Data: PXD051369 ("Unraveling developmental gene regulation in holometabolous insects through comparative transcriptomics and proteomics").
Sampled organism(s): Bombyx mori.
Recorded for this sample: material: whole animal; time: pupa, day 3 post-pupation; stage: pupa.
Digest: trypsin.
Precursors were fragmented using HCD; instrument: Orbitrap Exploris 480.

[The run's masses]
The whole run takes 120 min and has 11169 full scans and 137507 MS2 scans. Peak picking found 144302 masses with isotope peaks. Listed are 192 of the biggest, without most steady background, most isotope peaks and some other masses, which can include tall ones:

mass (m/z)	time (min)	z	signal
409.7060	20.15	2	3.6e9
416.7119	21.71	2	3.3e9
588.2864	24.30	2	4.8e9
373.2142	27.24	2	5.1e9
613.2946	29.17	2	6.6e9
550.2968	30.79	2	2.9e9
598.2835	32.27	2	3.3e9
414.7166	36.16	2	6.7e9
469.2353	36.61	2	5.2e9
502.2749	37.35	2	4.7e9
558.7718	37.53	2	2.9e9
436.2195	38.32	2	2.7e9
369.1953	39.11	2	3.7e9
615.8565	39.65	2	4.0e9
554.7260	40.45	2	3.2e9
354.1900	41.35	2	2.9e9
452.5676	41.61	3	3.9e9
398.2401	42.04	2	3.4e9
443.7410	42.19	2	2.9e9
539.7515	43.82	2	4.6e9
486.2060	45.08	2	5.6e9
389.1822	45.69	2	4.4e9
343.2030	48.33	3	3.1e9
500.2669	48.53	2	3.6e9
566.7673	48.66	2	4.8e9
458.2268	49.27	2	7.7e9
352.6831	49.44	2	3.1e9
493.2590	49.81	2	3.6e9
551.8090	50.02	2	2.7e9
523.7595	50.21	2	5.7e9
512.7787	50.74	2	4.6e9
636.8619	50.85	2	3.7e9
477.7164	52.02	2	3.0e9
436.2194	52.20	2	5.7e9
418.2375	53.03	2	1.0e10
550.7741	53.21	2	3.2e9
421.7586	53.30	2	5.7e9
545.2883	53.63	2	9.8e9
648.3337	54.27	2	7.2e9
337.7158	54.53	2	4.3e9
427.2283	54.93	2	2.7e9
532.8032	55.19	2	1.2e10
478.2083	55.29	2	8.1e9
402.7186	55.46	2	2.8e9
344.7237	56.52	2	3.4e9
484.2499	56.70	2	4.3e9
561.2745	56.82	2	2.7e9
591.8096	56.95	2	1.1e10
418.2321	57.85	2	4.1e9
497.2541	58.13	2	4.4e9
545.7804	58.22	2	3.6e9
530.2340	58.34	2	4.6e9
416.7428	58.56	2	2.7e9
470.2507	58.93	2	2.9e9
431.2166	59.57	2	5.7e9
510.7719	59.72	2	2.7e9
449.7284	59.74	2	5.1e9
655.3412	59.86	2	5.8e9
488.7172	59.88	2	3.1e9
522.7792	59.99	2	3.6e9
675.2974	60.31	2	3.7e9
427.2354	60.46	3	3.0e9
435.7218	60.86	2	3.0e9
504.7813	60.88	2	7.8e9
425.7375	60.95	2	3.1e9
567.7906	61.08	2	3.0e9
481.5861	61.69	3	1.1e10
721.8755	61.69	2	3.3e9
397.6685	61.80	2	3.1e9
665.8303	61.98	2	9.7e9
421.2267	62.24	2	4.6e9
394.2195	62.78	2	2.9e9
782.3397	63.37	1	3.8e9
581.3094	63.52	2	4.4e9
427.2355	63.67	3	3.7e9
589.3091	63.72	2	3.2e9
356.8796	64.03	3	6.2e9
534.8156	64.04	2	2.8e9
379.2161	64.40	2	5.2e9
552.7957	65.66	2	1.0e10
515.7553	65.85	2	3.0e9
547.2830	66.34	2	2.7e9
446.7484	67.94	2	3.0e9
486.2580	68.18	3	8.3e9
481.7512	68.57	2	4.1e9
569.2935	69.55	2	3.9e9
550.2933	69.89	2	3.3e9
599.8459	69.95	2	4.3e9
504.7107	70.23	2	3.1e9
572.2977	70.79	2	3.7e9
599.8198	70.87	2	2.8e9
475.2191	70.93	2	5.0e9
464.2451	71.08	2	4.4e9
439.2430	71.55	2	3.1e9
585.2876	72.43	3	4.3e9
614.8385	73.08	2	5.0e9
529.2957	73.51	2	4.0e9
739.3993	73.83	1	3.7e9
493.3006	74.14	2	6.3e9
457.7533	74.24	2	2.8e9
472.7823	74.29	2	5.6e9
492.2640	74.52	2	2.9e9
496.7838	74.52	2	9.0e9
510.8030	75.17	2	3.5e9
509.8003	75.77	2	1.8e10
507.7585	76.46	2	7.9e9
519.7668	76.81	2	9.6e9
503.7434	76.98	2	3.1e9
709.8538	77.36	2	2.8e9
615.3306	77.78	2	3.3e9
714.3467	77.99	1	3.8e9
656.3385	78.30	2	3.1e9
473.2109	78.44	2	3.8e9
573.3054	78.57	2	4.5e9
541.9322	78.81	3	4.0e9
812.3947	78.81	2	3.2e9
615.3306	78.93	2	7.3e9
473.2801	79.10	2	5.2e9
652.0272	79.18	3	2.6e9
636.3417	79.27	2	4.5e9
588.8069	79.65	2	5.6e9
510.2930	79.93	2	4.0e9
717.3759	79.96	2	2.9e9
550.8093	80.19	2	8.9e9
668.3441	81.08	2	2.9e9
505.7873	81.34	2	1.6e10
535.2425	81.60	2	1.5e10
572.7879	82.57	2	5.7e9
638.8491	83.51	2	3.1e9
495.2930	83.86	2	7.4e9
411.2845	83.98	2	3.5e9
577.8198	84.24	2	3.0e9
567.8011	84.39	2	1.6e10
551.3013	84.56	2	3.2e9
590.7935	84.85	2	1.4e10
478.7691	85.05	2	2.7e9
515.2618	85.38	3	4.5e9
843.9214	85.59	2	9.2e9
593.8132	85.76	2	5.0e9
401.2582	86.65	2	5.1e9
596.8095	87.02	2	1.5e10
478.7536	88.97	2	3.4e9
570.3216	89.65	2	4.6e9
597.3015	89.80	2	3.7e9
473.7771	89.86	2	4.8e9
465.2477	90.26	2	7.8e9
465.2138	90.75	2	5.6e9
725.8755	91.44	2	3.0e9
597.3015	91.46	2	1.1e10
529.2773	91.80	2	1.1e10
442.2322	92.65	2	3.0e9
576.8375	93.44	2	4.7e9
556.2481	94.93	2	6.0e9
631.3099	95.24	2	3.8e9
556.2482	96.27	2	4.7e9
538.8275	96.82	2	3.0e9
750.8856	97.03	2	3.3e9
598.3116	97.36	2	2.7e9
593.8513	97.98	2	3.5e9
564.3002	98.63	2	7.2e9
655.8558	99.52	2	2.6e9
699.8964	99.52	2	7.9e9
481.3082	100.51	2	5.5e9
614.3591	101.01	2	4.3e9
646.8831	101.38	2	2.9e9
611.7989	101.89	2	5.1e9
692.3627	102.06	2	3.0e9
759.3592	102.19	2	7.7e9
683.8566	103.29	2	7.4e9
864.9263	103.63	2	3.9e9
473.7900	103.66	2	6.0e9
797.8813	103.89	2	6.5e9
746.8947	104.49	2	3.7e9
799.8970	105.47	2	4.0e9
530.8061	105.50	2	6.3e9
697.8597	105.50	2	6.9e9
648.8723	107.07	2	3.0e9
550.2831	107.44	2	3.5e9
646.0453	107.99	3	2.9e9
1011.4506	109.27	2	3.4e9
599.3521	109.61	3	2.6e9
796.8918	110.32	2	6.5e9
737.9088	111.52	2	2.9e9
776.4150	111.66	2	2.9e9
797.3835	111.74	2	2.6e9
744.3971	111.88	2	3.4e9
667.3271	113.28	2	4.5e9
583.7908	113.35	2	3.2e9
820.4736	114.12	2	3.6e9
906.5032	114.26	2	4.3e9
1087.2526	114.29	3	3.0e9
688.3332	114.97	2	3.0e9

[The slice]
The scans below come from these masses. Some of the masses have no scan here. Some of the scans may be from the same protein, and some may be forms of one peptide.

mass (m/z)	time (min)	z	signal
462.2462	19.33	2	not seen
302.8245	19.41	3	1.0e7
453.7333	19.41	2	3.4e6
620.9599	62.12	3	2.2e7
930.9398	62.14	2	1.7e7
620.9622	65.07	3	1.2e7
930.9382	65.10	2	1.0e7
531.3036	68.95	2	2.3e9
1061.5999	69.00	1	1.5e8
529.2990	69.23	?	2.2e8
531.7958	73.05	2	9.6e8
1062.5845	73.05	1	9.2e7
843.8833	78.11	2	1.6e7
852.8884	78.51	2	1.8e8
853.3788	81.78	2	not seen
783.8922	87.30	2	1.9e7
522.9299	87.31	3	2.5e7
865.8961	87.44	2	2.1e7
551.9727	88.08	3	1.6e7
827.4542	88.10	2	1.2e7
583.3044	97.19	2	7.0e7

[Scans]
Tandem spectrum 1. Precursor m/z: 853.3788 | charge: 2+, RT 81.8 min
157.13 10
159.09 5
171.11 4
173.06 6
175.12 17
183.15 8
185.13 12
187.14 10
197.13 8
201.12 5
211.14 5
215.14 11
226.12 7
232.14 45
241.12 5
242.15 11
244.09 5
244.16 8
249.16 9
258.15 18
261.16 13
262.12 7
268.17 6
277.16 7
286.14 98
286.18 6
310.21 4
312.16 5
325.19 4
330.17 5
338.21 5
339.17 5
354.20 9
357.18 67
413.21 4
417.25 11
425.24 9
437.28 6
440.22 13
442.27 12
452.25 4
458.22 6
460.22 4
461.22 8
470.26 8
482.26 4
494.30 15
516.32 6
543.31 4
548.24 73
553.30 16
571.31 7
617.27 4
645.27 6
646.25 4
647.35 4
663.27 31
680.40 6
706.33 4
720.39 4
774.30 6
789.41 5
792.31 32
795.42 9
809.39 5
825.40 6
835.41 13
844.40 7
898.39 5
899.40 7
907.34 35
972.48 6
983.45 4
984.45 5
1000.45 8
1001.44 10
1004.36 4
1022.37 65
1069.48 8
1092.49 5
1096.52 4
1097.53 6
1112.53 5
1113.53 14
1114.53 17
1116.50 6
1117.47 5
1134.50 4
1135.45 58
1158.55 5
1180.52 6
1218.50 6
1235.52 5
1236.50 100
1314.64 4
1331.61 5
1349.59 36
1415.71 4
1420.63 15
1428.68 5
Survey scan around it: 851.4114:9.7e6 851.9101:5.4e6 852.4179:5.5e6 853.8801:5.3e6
First choice: DGLALTLDDEN(+0.98)SNDGR (prob. 0.99)
Fragment assignments: 175.12: y1; 232.14: y2; 461.22: y4; 548.24: y5; 663.27: y6; 792.31: y7; 907.34: y8; 1022.37: y9; 1135.45: y10; 1236.50: y11; 1349.59: y12; 1420.63: y13; 173.06: b2; 286.14: b3; 357.18: b4; 470.26: b5; 571.31: b6; 645.27: y6-H2O; 646.25: y6-NH3; 774.30: y7-H2O; 1004.36: y9-H2O; 1218.50: y11-H2O; 339.17: b4-H2O; 553.30: b6-H2O; 258.15: a3; 442.27: a5; 157.13: int LA-CO; 171.11: int GL; 185.13: int LA; 187.14: int LT-CO; 197.13: int LT-H2O; 215.14: int LT; 242.15: int GLA; 268.17: int ALT-H2O; 286.18: int ALT; 312.16: int TLD-H2O; 330.17: int TLD

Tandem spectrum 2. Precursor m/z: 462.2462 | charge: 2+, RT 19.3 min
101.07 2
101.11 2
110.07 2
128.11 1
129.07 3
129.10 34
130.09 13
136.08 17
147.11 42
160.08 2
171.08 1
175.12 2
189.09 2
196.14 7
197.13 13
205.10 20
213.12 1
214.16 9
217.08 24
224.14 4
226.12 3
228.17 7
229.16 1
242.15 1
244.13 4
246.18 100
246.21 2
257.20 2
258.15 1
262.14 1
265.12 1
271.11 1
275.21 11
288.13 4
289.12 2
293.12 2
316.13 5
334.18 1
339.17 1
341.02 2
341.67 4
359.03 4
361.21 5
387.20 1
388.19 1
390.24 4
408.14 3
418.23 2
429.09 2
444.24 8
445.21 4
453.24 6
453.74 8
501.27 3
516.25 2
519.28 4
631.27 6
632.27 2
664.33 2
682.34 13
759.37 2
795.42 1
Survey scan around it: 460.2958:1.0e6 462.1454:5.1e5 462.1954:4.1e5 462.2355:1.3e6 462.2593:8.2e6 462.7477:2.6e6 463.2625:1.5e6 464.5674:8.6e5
First choice: QIYEDKK (prob. 0.99)
Fragment assignments: 147.11: y1; 275.21: y2; 390.24: y3; 519.28: y4; 682.34: y5; 341.67: y5 2+; 795.42: y6; 242.15: b2; 129.10: y1-H2O; 130.09: y1-NH3; 257.20: y2-H2O; 501.27: y4-H2O; 664.33: y5-H2O; 224.14: b2-H2O; 387.20: b3-H2O; 388.19: b3-NH3; 516.25: b4-H2O; 631.27: b5-H2O; 759.37: b6-H2O; 101.07: a1; 214.16: a2; 453.24: precursor-H2O 2+; 453.74: precursor-NH3 2+; 408.14: int YED; 101.11: imm(K); 136.08: imm(Y)

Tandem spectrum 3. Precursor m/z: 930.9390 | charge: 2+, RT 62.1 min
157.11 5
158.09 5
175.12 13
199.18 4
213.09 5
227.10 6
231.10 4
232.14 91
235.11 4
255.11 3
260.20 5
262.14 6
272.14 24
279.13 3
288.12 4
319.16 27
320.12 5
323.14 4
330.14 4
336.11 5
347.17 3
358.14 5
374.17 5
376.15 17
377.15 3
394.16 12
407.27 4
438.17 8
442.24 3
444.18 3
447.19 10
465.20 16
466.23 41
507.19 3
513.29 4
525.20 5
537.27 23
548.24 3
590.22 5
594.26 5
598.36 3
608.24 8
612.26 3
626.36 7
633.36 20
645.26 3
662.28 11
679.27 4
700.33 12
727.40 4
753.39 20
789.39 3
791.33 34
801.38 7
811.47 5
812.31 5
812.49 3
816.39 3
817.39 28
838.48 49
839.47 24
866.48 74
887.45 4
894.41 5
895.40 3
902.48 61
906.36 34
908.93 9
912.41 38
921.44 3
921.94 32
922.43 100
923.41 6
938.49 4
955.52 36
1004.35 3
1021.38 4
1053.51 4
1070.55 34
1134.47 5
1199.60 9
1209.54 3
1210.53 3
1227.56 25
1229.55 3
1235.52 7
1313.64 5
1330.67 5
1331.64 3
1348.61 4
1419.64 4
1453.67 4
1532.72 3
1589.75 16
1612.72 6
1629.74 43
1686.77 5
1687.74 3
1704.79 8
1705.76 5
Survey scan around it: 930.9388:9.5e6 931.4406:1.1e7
Compared with scan 1, this peptide measures about 155.12 Da heavier. Shared peaks include that scan's y1, y2 and y5.
First choice: RDGLALTLDDENSNDGR (prob. 0.99)
Fragment assignments: 175.12: y1; 232.14: y2; 347.17: y3; 548.24: y5; 662.28: y6; 791.33: y7; 906.36: y8; 1021.38: y9; 1134.47: y10; 1235.52: y11; 1348.61: y12; 1419.64: y13; 1532.72: y14; 1589.75: y15; 272.14: b2; 442.24: b4; 626.36: b6; 955.52: b9; 1070.55: b10; 1199.60: b11; 1313.64: b12; 1629.74: b15; 1686.77: b16; 157.11: y1-H2O; 158.09: y1-NH3; 330.14: y3-NH3; 444.18: y4-NH3; 645.26: y6-NH3; 1004.35: y9-NH3; 1687.74: y16-NH3; 255.11: b2-NH3; 938.49: b9-NH3; 1053.51: b10-NH3; 1612.72: b15-NH3; 921.94: precursor-H2O 2+; 922.43: precursor-NH3 2+

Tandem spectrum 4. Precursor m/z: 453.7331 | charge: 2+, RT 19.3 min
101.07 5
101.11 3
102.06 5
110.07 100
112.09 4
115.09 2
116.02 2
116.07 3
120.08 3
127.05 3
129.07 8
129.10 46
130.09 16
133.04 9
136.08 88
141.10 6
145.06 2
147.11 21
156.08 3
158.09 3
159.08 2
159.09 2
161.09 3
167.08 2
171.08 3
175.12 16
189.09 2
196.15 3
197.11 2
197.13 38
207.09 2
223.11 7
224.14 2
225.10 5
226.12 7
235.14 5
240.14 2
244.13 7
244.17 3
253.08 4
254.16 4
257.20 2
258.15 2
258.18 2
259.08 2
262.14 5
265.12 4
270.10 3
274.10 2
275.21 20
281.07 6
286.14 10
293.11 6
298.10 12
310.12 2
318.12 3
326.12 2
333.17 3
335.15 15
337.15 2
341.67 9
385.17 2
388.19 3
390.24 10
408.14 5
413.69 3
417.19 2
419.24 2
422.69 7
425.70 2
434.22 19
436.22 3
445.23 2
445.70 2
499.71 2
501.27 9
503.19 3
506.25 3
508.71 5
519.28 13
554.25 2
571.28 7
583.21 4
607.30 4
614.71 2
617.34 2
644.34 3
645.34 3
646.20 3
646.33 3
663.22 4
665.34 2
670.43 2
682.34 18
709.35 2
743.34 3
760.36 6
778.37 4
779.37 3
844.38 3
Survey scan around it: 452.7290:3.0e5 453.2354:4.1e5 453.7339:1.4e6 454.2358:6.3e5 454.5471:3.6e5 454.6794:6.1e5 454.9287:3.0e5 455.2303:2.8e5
Relative to scan 2, the neutral mass is about 17.03 Da lighter. The peaks in common include that scan's y1, y2, y3, y4, y5 and y5 2+.
First choice: (-17.03)-QIYEDKK (prob. 0.99)
Fragment assignments: 147.11: y1; 275.21: y2; 390.24: y3; 519.28: y4; 682.34: y5; 341.67: y5 2+; 388.19: b3; 129.10: y1-H2O; 130.09: y1-NH3; 257.20: y2-H2O; 258.18: y2-NH3; 501.27: y4-H2O; 333.17: y5-NH3 2+; 197.13: a2; 408.14: int YED; 101.07: imm(Q); 101.11: imm(K); 102.06: imm(E); 136.08: imm(Y)

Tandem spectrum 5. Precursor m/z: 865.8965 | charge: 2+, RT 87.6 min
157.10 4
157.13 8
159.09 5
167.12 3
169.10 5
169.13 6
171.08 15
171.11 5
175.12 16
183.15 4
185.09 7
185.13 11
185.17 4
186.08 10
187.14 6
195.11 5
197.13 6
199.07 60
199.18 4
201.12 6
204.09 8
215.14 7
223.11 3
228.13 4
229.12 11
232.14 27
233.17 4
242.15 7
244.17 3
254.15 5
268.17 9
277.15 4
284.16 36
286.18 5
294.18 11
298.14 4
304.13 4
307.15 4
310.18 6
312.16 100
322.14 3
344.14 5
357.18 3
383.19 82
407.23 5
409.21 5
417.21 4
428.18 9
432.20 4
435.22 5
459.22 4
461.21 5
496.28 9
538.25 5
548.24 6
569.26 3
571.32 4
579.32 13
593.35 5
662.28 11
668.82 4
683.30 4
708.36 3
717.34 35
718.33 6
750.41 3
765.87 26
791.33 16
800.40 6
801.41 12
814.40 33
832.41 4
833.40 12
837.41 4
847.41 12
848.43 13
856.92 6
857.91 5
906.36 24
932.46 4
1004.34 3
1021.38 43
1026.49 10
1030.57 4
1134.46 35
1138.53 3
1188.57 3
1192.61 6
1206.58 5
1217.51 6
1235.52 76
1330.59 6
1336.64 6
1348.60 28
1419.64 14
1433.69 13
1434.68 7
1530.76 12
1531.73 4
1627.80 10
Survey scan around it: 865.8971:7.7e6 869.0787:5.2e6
Against scan 1, the neutral mass is about 25.04 Da heavier. Shared peaks include scan 1's y1, y2, y4 and y5.
First choice: (+26.02)-DGLALTLDDENSNDGR (prob. 0.90)
Fragment assignments: 175.12: y1; 232.14: y2; 461.21: y4; 548.24: y5; 662.28: y6; 791.33: y7; 906.36: y8; 1021.38: y9; 1134.46: y10; 1235.52: y11; 1348.60: y12; 1419.64: y13; 199.07: b2; 312.16: b3; 383.19: b4; 496.28: b5; 1217.51: y11-H2O; 1330.59: y12-H2O; 579.32: b6-H2O; 171.08: a2; 284.16: a3; 157.13: int LA-CO; 171.11: int GL; 185.13: int LA; 187.14: int LT-CO; 197.13: int LT-H2O; 201.12: int LD-CO; 215.14: int LT; 229.12: int LD; 242.15: int GLA; 268.17: int ALT-H2O; 286.18: int ALT; 344.14: int LDD

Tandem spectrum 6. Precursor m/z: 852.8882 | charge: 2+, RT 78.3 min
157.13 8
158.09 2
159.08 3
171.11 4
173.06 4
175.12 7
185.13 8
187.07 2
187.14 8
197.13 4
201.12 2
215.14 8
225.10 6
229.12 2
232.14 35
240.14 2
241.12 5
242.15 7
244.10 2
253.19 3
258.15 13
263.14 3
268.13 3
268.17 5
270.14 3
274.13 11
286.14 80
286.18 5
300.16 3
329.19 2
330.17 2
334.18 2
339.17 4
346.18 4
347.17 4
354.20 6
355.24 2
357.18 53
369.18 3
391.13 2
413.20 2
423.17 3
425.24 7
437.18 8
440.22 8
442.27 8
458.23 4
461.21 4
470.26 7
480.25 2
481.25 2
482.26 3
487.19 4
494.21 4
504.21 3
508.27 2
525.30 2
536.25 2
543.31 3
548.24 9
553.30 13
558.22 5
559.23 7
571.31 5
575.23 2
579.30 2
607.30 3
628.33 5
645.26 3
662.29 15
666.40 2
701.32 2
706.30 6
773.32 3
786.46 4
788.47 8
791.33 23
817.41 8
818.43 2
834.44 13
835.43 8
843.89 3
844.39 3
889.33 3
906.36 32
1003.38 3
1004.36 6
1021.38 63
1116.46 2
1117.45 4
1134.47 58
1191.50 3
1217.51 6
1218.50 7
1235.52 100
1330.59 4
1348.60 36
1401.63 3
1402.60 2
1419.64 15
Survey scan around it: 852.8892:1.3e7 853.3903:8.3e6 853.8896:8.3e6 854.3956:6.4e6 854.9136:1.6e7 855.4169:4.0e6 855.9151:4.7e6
Against scan 1, the neutral mass is about 0.98 Da lighter. Shared peaks include that scan's b3, b4, b5, b6, y1, y2, y4 and y5. Shifted by that mass: scan 1's y6 to 662.29, y7 to 791.33, y8 to 906.36, y9 to 1021.38, y10 to 1134.47.
First choice: DGLALTLDDENSNDGR (prob. 0.99)
Fragment assignments: 175.12: y1; 232.14: y2; 347.17: y3; 461.21: y4; 548.24: y5; 662.29: y6; 791.33: y7; 906.36: y8; 1021.38: y9; 1134.47: y10; 1235.52: y11; 1348.60: y12; 1419.64: y13; 173.06: b2; 286.14: b3; 357.18: b4; 470.26: b5; 571.31: b6; 158.09: y1-NH3; 645.26: y6-NH3; 773.32: y7-H2O; 889.33: y8-NH3; 1003.38: y9-H2O; 1004.36: y9-NH3; 1116.46: y10-H2O; 1117.45: y10-NH3; 1217.51: y11-H2O; 1218.50: y11-NH3; 1330.59: y12-H2O; 1401.63: y13-H2O; 1402.60: y13-NH3; 701.32: y13-H2O 2+; 268.13: b3-H2O; 339.17: b4-H2O; 553.30: b6-H2O; 258.15: a3; 329.19: a4; 442.27: a5; 543.31: a6; 157.13: int LA-CO; 171.11: int GL; 185.13: int LA; 187.14: int LT-CO; 197.13: int LT-H2O; 201.12: int LD-CO; 215.14: int LT; 229.12: int LD; 242.15: int GLA; 244.10: int EN; 268.17: int ALT-H2O; 286.18: int ALT

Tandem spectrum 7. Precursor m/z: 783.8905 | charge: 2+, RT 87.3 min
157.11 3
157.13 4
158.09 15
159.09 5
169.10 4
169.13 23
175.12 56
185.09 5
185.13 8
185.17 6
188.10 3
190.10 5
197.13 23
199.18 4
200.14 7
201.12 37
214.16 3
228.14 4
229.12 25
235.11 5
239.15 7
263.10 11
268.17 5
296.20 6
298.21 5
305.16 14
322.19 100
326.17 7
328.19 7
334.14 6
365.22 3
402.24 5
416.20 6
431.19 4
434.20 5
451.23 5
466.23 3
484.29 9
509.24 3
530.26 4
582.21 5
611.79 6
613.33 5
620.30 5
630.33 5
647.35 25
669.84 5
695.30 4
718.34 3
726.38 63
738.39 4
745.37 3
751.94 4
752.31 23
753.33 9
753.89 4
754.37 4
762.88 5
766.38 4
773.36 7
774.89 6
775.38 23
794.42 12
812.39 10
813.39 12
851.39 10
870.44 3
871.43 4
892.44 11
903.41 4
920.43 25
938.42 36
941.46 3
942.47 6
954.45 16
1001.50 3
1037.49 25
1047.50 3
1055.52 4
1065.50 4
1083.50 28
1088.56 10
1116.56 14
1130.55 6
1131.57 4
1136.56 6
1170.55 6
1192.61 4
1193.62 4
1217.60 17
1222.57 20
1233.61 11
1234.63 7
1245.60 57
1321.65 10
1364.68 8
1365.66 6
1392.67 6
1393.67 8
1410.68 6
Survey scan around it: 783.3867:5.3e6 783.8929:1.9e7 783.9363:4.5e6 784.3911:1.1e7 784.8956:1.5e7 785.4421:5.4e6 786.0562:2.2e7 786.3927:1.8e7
First choice: DIVREC(+57.02)FPVEFR (prob. 0.99)
Fragment assignments: 175.12: y1; 322.19: y2; 451.23: y3; 647.35: y5; 794.42: y6; 954.45: y7; 1083.50: y8; 620.30: y9 2+; 669.84: y10 2+; 726.38: y11 2+; 229.12: b2; 328.19: b3; 484.29: b4; 613.33: b5; 773.36: b6; 920.43: b7; 509.24: b8 2+; 1116.56: b9; 1245.60: b10; 1392.67: b11; 157.11: y1-H2O; 158.09: y1-NH3; 305.16: y2-NH3; 434.20: y3-NH3; 630.33: y5-NH3; 1222.57: y9-NH3; 611.79: y9-NH3 2+; 1321.65: y10-NH3; 903.41: b7-NH3; 201.12: a2; 745.37: a6; 892.44: a7; 1088.56: a9; 1217.60: a10; 1364.68: a11; 774.89: precursor-H2O 2+; 775.38: precursor-NH3 2+; 169.13: int PV-CO; 197.13: int PV; 326.17: int PVE; 1393.67: b11 isotope

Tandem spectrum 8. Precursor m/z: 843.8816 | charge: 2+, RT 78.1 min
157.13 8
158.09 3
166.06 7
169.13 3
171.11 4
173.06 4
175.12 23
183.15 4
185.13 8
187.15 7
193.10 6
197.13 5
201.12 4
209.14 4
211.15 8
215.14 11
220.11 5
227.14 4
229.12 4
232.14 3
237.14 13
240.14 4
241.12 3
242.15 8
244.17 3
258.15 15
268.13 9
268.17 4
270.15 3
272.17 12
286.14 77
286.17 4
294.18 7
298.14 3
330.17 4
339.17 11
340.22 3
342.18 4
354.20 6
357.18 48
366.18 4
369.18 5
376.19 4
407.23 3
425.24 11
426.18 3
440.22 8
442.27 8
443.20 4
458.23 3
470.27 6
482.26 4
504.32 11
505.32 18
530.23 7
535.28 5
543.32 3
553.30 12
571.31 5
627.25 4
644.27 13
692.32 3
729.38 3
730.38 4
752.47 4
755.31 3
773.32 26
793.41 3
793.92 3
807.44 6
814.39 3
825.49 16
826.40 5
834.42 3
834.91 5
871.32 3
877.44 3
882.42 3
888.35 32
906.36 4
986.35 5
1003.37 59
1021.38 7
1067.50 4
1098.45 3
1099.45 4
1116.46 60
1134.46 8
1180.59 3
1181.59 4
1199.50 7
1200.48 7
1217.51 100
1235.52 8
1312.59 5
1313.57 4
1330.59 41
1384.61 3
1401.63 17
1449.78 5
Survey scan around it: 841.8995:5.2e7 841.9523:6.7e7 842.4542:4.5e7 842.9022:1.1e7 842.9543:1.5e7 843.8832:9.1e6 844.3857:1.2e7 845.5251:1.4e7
First choice: none found

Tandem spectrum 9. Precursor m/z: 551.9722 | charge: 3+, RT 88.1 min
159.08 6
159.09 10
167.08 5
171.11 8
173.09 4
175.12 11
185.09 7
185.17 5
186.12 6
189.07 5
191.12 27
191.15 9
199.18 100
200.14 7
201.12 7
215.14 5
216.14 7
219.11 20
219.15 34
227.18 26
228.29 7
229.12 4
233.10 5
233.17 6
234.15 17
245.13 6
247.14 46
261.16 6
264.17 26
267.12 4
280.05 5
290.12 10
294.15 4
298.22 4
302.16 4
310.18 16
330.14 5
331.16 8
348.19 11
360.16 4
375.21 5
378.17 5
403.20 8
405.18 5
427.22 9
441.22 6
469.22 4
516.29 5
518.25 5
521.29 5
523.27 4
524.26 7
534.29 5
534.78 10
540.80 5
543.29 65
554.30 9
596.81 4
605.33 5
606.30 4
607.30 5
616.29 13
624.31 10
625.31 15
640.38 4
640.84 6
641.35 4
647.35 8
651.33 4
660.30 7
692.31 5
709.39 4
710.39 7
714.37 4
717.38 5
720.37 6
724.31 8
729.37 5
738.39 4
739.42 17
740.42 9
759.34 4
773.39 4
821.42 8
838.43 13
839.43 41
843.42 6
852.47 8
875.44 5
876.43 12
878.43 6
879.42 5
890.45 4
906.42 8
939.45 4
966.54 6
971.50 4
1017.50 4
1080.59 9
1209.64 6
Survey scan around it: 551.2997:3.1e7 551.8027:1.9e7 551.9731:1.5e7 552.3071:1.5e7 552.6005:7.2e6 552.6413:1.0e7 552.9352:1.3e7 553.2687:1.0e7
First choice: LIFAENNIK(+57.02)LMYK (prob. 0.75)
Fragment assignments: 310.18: y2; 441.22: y3; 554.30: y4; 739.42: y5; 966.54: y7; 1080.59: y8; 540.80: y8 2+; 1209.64: y9; 605.33: y9 2+; 640.84: y10 2+; 714.37: y11 2+; 227.18: b2; 596.81: y9-NH3 2+; 199.18: a2

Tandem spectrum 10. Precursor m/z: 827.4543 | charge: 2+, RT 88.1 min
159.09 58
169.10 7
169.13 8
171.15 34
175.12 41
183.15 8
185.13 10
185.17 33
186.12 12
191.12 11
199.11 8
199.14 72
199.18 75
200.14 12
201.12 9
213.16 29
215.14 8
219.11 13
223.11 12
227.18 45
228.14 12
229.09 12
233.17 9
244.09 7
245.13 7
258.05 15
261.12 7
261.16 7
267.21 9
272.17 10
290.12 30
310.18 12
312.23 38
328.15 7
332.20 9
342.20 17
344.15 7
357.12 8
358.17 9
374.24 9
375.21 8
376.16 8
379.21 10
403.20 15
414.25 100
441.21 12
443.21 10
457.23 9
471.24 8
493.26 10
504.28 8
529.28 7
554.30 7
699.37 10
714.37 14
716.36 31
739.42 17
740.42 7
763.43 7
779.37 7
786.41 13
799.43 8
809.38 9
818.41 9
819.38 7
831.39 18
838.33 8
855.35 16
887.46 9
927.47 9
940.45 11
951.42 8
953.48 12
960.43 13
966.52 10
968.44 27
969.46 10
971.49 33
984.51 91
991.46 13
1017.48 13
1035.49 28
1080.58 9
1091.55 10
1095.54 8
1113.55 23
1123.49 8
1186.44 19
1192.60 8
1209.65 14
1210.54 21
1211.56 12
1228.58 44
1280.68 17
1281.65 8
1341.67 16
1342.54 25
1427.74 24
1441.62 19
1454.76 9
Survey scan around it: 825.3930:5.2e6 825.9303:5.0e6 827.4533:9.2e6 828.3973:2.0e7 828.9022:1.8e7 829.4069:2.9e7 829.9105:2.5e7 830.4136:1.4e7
First choice: VVLLDEPTSGLDPAAR via the M+1 peak (prob. 0.90)
Fragment assignments: 175.12: y1; 414.25: y4; 529.28: y5; 786.41: y8; 887.46: y9; 984.51: y10; 1113.55: y11; 1228.58: y12; 1341.67: y13; 1454.76: y14; 199.14: b2; 312.23: b3; 1095.54: y11-H2O; 1211.56: y12-NH3; 171.15: a2; 328.15: int EPT; 342.20: int LLD; 471.24: int LLDE

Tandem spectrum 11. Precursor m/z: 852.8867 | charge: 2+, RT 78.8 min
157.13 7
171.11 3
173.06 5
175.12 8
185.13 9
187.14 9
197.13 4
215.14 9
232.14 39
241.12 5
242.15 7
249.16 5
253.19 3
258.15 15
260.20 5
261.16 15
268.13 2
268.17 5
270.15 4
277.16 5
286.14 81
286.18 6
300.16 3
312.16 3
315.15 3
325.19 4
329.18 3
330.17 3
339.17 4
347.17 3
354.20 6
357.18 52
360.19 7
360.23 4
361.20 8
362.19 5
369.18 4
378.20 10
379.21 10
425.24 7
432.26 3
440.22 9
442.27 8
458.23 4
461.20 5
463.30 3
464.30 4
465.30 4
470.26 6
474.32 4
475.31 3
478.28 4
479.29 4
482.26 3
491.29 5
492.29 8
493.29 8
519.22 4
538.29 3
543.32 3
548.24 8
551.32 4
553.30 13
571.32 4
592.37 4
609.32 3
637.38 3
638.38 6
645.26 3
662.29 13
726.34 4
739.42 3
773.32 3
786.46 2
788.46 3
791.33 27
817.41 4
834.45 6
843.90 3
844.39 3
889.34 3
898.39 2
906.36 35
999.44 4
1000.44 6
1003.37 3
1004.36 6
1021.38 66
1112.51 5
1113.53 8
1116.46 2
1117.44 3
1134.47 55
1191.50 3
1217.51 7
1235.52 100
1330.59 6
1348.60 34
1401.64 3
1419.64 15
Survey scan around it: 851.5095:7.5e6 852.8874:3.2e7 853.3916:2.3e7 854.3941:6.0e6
Same precursor as scan 6. Recurring here: that scan's y6, y7, y8, y9, y10, y11, y12 and y13.
First choice: DGLALTLDDENSNDGR (prob. 0.99)
Fragment assignments: 175.12: y1; 232.14: y2; 548.24: y5; 662.29: y6; 791.33: y7; 906.36: y8; 1021.38: y9; 1134.47: y10; 1235.52: y11; 1348.60: y12; 1419.64: y13; 173.06: b2; 286.14: b3; 357.18: b4; 470.26: b5; 571.32: b6; 645.26: y6-NH3; 773.32: y7-H2O; 889.34: y8-NH3; 1003.37: y9-H2O; 1004.36: y9-NH3; 1116.46: y10-H2O; 1117.44: y10-NH3; 1217.51: y11-H2O; 1330.59: y12-H2O; 1401.64: y13-H2O; 268.13: b3-H2O; 339.17: b4-H2O; 553.30: b6-H2O; 258.15: a3; 329.18: a4; 442.27: a5; 157.13: int LA-CO; 171.11: int GL; 185.13: int LA; 187.14: int LT-CO; 197.13: int LT-H2O; 215.14: int LT; 242.15: int GLA; 268.17: int ALT-H2O; 286.18: int ALT; 312.16: int TLD-H2O; 330.17: int TLD

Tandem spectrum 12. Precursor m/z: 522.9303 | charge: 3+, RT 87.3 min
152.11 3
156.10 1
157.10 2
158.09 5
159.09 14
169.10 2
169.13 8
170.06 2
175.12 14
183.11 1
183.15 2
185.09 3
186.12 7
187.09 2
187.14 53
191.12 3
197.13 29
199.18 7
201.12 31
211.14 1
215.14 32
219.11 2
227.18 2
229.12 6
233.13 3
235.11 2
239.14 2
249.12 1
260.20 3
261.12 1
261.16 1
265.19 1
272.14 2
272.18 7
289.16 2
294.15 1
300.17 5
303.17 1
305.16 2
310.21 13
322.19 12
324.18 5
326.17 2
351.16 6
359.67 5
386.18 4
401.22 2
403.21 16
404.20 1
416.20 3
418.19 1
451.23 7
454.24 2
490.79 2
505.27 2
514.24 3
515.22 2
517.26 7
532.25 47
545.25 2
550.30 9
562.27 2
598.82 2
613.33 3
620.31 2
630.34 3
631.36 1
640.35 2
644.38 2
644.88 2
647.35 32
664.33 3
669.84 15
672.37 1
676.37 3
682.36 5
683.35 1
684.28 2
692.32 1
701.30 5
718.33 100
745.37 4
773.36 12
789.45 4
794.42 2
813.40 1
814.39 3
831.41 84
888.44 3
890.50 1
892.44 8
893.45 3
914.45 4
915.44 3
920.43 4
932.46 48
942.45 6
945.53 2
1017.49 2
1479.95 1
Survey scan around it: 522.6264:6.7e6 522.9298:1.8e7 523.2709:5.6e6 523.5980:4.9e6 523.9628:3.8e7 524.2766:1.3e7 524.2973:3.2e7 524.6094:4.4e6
Same neutral mass as scan 7, in a different charge state and at about the same time. Shared peaks include that scan's b7, y1, y2, y3, y5, y6, y9 2+ and y10 2+.
First choice: DIVREC(+57.02)FPVEFR (prob. 0.99)
Fragment assignments: 175.12: y1; 322.19: y2; 451.23: y3; 550.30: y4; 647.35: y5; 324.18: y5 2+; 794.42: y6; 620.31: y9 2+; 669.84: y10 2+; 229.12: b2; 613.33: b5; 773.36: b6; 920.43: b7; 1017.49: b8; 158.09: y1-NH3; 305.16: y2-NH3; 201.12: a2; 745.37: a6; 892.44: a7; 517.26: precursor-NH3 3+; 326.17: int PVE; 545.25: int VREC(+57.02)

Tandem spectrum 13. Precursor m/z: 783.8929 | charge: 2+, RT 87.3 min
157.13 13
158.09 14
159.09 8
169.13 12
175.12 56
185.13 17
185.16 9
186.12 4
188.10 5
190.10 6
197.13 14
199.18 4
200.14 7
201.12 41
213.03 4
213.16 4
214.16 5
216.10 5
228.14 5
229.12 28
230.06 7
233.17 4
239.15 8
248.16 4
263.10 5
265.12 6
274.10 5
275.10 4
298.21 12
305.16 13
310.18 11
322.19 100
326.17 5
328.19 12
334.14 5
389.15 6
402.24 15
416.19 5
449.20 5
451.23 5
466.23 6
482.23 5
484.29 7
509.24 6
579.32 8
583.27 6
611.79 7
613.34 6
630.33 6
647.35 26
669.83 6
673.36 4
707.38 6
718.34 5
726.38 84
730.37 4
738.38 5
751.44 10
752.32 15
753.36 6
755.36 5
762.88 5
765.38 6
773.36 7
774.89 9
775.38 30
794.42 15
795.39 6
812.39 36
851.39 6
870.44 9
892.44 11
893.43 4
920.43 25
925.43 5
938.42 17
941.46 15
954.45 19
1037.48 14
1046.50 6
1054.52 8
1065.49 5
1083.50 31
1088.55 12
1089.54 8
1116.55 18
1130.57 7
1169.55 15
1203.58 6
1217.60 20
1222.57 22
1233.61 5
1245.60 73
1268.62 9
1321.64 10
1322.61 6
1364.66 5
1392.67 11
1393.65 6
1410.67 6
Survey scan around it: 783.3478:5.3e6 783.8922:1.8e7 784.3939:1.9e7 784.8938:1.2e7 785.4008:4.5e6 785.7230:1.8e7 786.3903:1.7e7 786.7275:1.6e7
Same neutral mass as scan 12, at another charge and at about the same time. The peaks in common include that scan's b5, b7, y1, y2, y3, y5, y6 and y10 2+.
First choice: DIVREC(+57.02)FPVEFR (prob. 0.99)
Fragment assignments: 175.12: y1; 322.19: y2; 451.23: y3; 647.35: y5; 794.42: y6; 954.45: y7; 1083.50: y8; 669.83: y10 2+; 726.38: y11 2+; 229.12: b2; 328.19: b3; 484.29: b4; 613.34: b5; 920.43: b7; 509.24: b8 2+; 1116.55: b9; 1245.60: b10; 1392.67: b11; 158.09: y1-NH3; 305.16: y2-NH3; 630.33: y5-NH3; 1065.49: y8-H2O; 1222.57: y9-NH3; 611.79: y9-NH3 2+; 1321.64: y10-NH3; 310.18: b3-H2O; 201.12: a2; 892.44: a7; 1088.55: a9; 1217.60: a10; 1364.66: a11; 774.89: precursor-H2O 2+; 775.38: precursor-NH3 2+; 169.13: int PV-CO; 185.16: int IV-CO; 197.13: int PV; 213.16: int IV; 326.17: int PVE

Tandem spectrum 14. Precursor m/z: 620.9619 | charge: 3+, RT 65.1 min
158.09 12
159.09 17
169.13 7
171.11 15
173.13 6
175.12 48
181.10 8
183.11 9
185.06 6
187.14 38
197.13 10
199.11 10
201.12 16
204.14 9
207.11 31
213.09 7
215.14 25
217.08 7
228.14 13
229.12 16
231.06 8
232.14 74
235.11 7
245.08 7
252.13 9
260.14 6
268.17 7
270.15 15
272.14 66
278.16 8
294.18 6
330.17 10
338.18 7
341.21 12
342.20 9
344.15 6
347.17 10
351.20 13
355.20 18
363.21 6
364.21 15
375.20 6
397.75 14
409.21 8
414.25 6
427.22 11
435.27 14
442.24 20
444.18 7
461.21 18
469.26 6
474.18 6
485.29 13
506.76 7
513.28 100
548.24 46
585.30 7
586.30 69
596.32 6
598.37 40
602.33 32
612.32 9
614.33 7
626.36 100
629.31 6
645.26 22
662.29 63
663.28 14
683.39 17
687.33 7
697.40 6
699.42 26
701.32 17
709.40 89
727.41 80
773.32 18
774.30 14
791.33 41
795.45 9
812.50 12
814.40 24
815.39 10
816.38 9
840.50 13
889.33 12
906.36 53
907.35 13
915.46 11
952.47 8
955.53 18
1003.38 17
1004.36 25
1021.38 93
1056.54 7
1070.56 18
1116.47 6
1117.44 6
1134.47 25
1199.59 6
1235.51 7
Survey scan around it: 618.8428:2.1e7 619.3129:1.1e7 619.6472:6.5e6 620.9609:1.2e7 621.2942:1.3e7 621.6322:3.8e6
Same neutral mass as scan 3, at another charge, but 3 min later. Recurring here: scan 3's y3, y5, y6, y7, y8, y9, y10 and y11.
First choice: RDGLALTLDDENSNDGR (prob. 0.99)
Fragment assignments: 175.12: y1; 232.14: y2; 347.17: y3; 461.21: y4; 548.24: y5; 662.29: y6; 791.33: y7; 906.36: y8; 1021.38: y9; 1134.47: y10; 1235.51: y11; 272.14: b2; 442.24: b4; 513.28: b5; 626.36: b6; 727.41: b7; 364.21: b7 2+; 840.50: b8; 955.53: b9; 1070.56: b10; 1199.59: b11; 158.09: y1-NH3; 444.18: y4-NH3; 645.26: y6-NH3; 773.32: y7-H2O; 774.30: y7-NH3; 889.33: y8-NH3; 1003.38: y9-H2O; 1004.36: y9-NH3; 1116.47: y10-H2O; 1117.44: y10-NH3; 701.32: y13-H2O 2+; 709.40: b7-H2O; 355.20: b7-H2O 2+; 469.26: b9-H2O 2+; 414.25: a4; 485.29: a5; 598.37: a6; 699.42: a7; 812.50: a8; 171.11: int GL; 187.14: int LT-CO; 197.13: int LT-H2O; 201.12: int LD-CO; 215.14: int LT; 217.08: int DE-CO; 229.12: int LD; 231.06: int DD; 245.08: int DE; 330.17: int TLD; 344.15: int LDD

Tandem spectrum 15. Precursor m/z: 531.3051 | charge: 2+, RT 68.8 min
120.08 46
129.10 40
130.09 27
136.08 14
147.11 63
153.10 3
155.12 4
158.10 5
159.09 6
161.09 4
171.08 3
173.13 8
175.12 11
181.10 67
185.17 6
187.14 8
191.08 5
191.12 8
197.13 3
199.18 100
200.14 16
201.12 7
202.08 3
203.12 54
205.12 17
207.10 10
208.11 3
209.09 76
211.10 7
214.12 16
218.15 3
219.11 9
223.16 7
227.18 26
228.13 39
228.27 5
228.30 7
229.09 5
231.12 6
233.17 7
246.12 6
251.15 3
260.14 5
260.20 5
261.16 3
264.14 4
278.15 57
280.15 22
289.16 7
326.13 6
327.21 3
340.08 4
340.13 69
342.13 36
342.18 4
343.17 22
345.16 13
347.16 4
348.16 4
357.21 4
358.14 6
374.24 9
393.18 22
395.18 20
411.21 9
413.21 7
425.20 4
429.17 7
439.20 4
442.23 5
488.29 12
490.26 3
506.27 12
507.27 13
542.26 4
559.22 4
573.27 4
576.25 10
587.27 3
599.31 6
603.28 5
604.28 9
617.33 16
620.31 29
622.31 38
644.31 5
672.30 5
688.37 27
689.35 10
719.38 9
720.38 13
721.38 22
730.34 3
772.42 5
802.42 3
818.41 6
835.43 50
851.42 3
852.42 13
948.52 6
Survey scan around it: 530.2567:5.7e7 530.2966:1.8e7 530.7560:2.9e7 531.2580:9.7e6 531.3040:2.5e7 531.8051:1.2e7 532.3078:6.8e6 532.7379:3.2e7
First choice: LIFAENNIK (prob. 0.99)
Fragment assignments: 147.11: y1; 260.20: y2; 488.29: y4; 617.33: y5; 835.43: y7; 948.52: y8; 227.18: b2; 374.24: b3; 688.37: b6; 802.42: b7; 129.10: y1-H2O; 130.09: y1-NH3; 357.21: y3-NH3; 599.31: y5-H2O; 818.41: y7-NH3; 199.18: a2; 342.18: int NNI; 358.14: int ENN; 429.17: int AENN; 120.08: imm(F)

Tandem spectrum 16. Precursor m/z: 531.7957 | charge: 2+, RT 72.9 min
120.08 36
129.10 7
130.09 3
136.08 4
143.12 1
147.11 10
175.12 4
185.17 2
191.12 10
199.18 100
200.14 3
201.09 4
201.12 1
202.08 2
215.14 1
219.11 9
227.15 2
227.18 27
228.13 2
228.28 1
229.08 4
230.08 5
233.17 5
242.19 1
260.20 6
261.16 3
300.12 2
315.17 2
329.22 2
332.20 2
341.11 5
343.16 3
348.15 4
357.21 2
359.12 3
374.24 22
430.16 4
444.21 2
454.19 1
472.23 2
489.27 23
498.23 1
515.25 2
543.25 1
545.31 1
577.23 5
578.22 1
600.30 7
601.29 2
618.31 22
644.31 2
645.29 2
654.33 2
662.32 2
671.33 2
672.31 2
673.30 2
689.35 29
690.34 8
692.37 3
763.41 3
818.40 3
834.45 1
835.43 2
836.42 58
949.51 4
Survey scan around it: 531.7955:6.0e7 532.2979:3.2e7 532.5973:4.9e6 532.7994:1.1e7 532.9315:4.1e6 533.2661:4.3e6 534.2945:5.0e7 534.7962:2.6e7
Against scan 15, this peptide measures about 0.98 Da heavier. Shared peaks include that scan's b2, b3, y1 and y2. Moved by the same mass: scan 15's b6 to 689.35, y4 to 489.27, y5 to 618.31, y7 to 836.42, y8 to 949.51.
First choice: LIFAEN(+0.98)NIK (prob. 0.90); alternatively LIFAENN(+0.98)IK (prob. 0.10)
Fragment assignments for the leading candidate: 147.11: y1; 260.20: y2; 489.27: y4; 618.31: y5; 836.42: y7; 949.51: y8; 227.18: b2; 374.24: b3; 689.35: b6; 129.10: y1-H2O; 130.09: y1-NH3; 242.19: y2-H2O; 357.21: y3-NH3; 600.30: y5-H2O; 199.18: a2; 191.12: int FA-CO; 200.14: int NI-CO; 201.09: int AE; 202.08: int N(+0.98)N-CO; 219.11: int FA; 228.13: int NI; 230.08: int N(+0.98)N; 233.17: int IF-CO; 261.16: int IF; 332.20: int IFA; 341.11: int EN(+0.98)N-H2O; 343.16: int N(+0.98)NI; 359.12: int EN(+0.98)N; 430.16: int AEN(+0.98)N; 120.08: imm(F)

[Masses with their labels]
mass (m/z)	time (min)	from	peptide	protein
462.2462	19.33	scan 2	QIYEDKK	30K protein 3 (H9B436)
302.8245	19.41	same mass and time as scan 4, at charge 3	(-17.03)-QIYEDKK	30K protein 3 (H9B436)
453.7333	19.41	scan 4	(-17.03)-QIYEDKK	30K protein 3 (H9B436)
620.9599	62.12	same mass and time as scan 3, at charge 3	RDGLALTLDDENSNDGR	30K protein 3 (H9B436)
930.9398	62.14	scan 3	RDGLALTLDDENSNDGR	30K protein 3 (H9B436)
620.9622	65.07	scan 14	RDGLALTLDDENSNDGR	30K protein 3 (H9B436)
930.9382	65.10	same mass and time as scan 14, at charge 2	RDGLALTLDDENSNDGR	30K protein 3 (H9B436)
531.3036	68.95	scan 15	LIFAENNIK	30K protein 3 (H9B436)
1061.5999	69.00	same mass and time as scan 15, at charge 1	LIFAENNIK	30K protein 3 (H9B436)
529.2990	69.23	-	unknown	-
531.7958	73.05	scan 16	LIFAEN(+0.98)NIK (site uncertain)	30K protein 3 (H9B436)
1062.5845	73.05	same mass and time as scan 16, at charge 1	LIFAEN(+0.98)NIK (site uncertain)	30K protein 3 (H9B436)
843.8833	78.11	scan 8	unknown	-
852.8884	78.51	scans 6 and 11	DGLALTLDDENSNDGR	30K protein 3 (H9B436)
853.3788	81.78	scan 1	DGLALTLDDEN(+0.98)SNDGR	30K protein 3 (H9B436)
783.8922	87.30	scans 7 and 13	DIVREC(+57.02)FPVEFR	30K protein 3 (H9B436)
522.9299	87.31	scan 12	DIVREC(+57.02)FPVEFR	30K protein 3 (H9B436)
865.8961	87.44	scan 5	(+26.02)-DGLALTLDDENSNDGR	30K protein 3 (H9B436)
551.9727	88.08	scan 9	LIFAENNIK(+57.02)LMYK (uncertain)	30K protein 3 (H9B436), if the peptide is right
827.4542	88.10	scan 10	VVLLDEPTSGLDPAAR via the M+1 peak	-
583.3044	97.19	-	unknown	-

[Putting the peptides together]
- Scans 1, 2, 3, 4, 5, 6, 7, 11, 12, 13, 14, 15 and 16: 5 peptides of 30K protein 3 (H9B436). These scans cover residues 49-55, 88-108 and 113-129 of its 255 residues. Scan 9 may belong here too.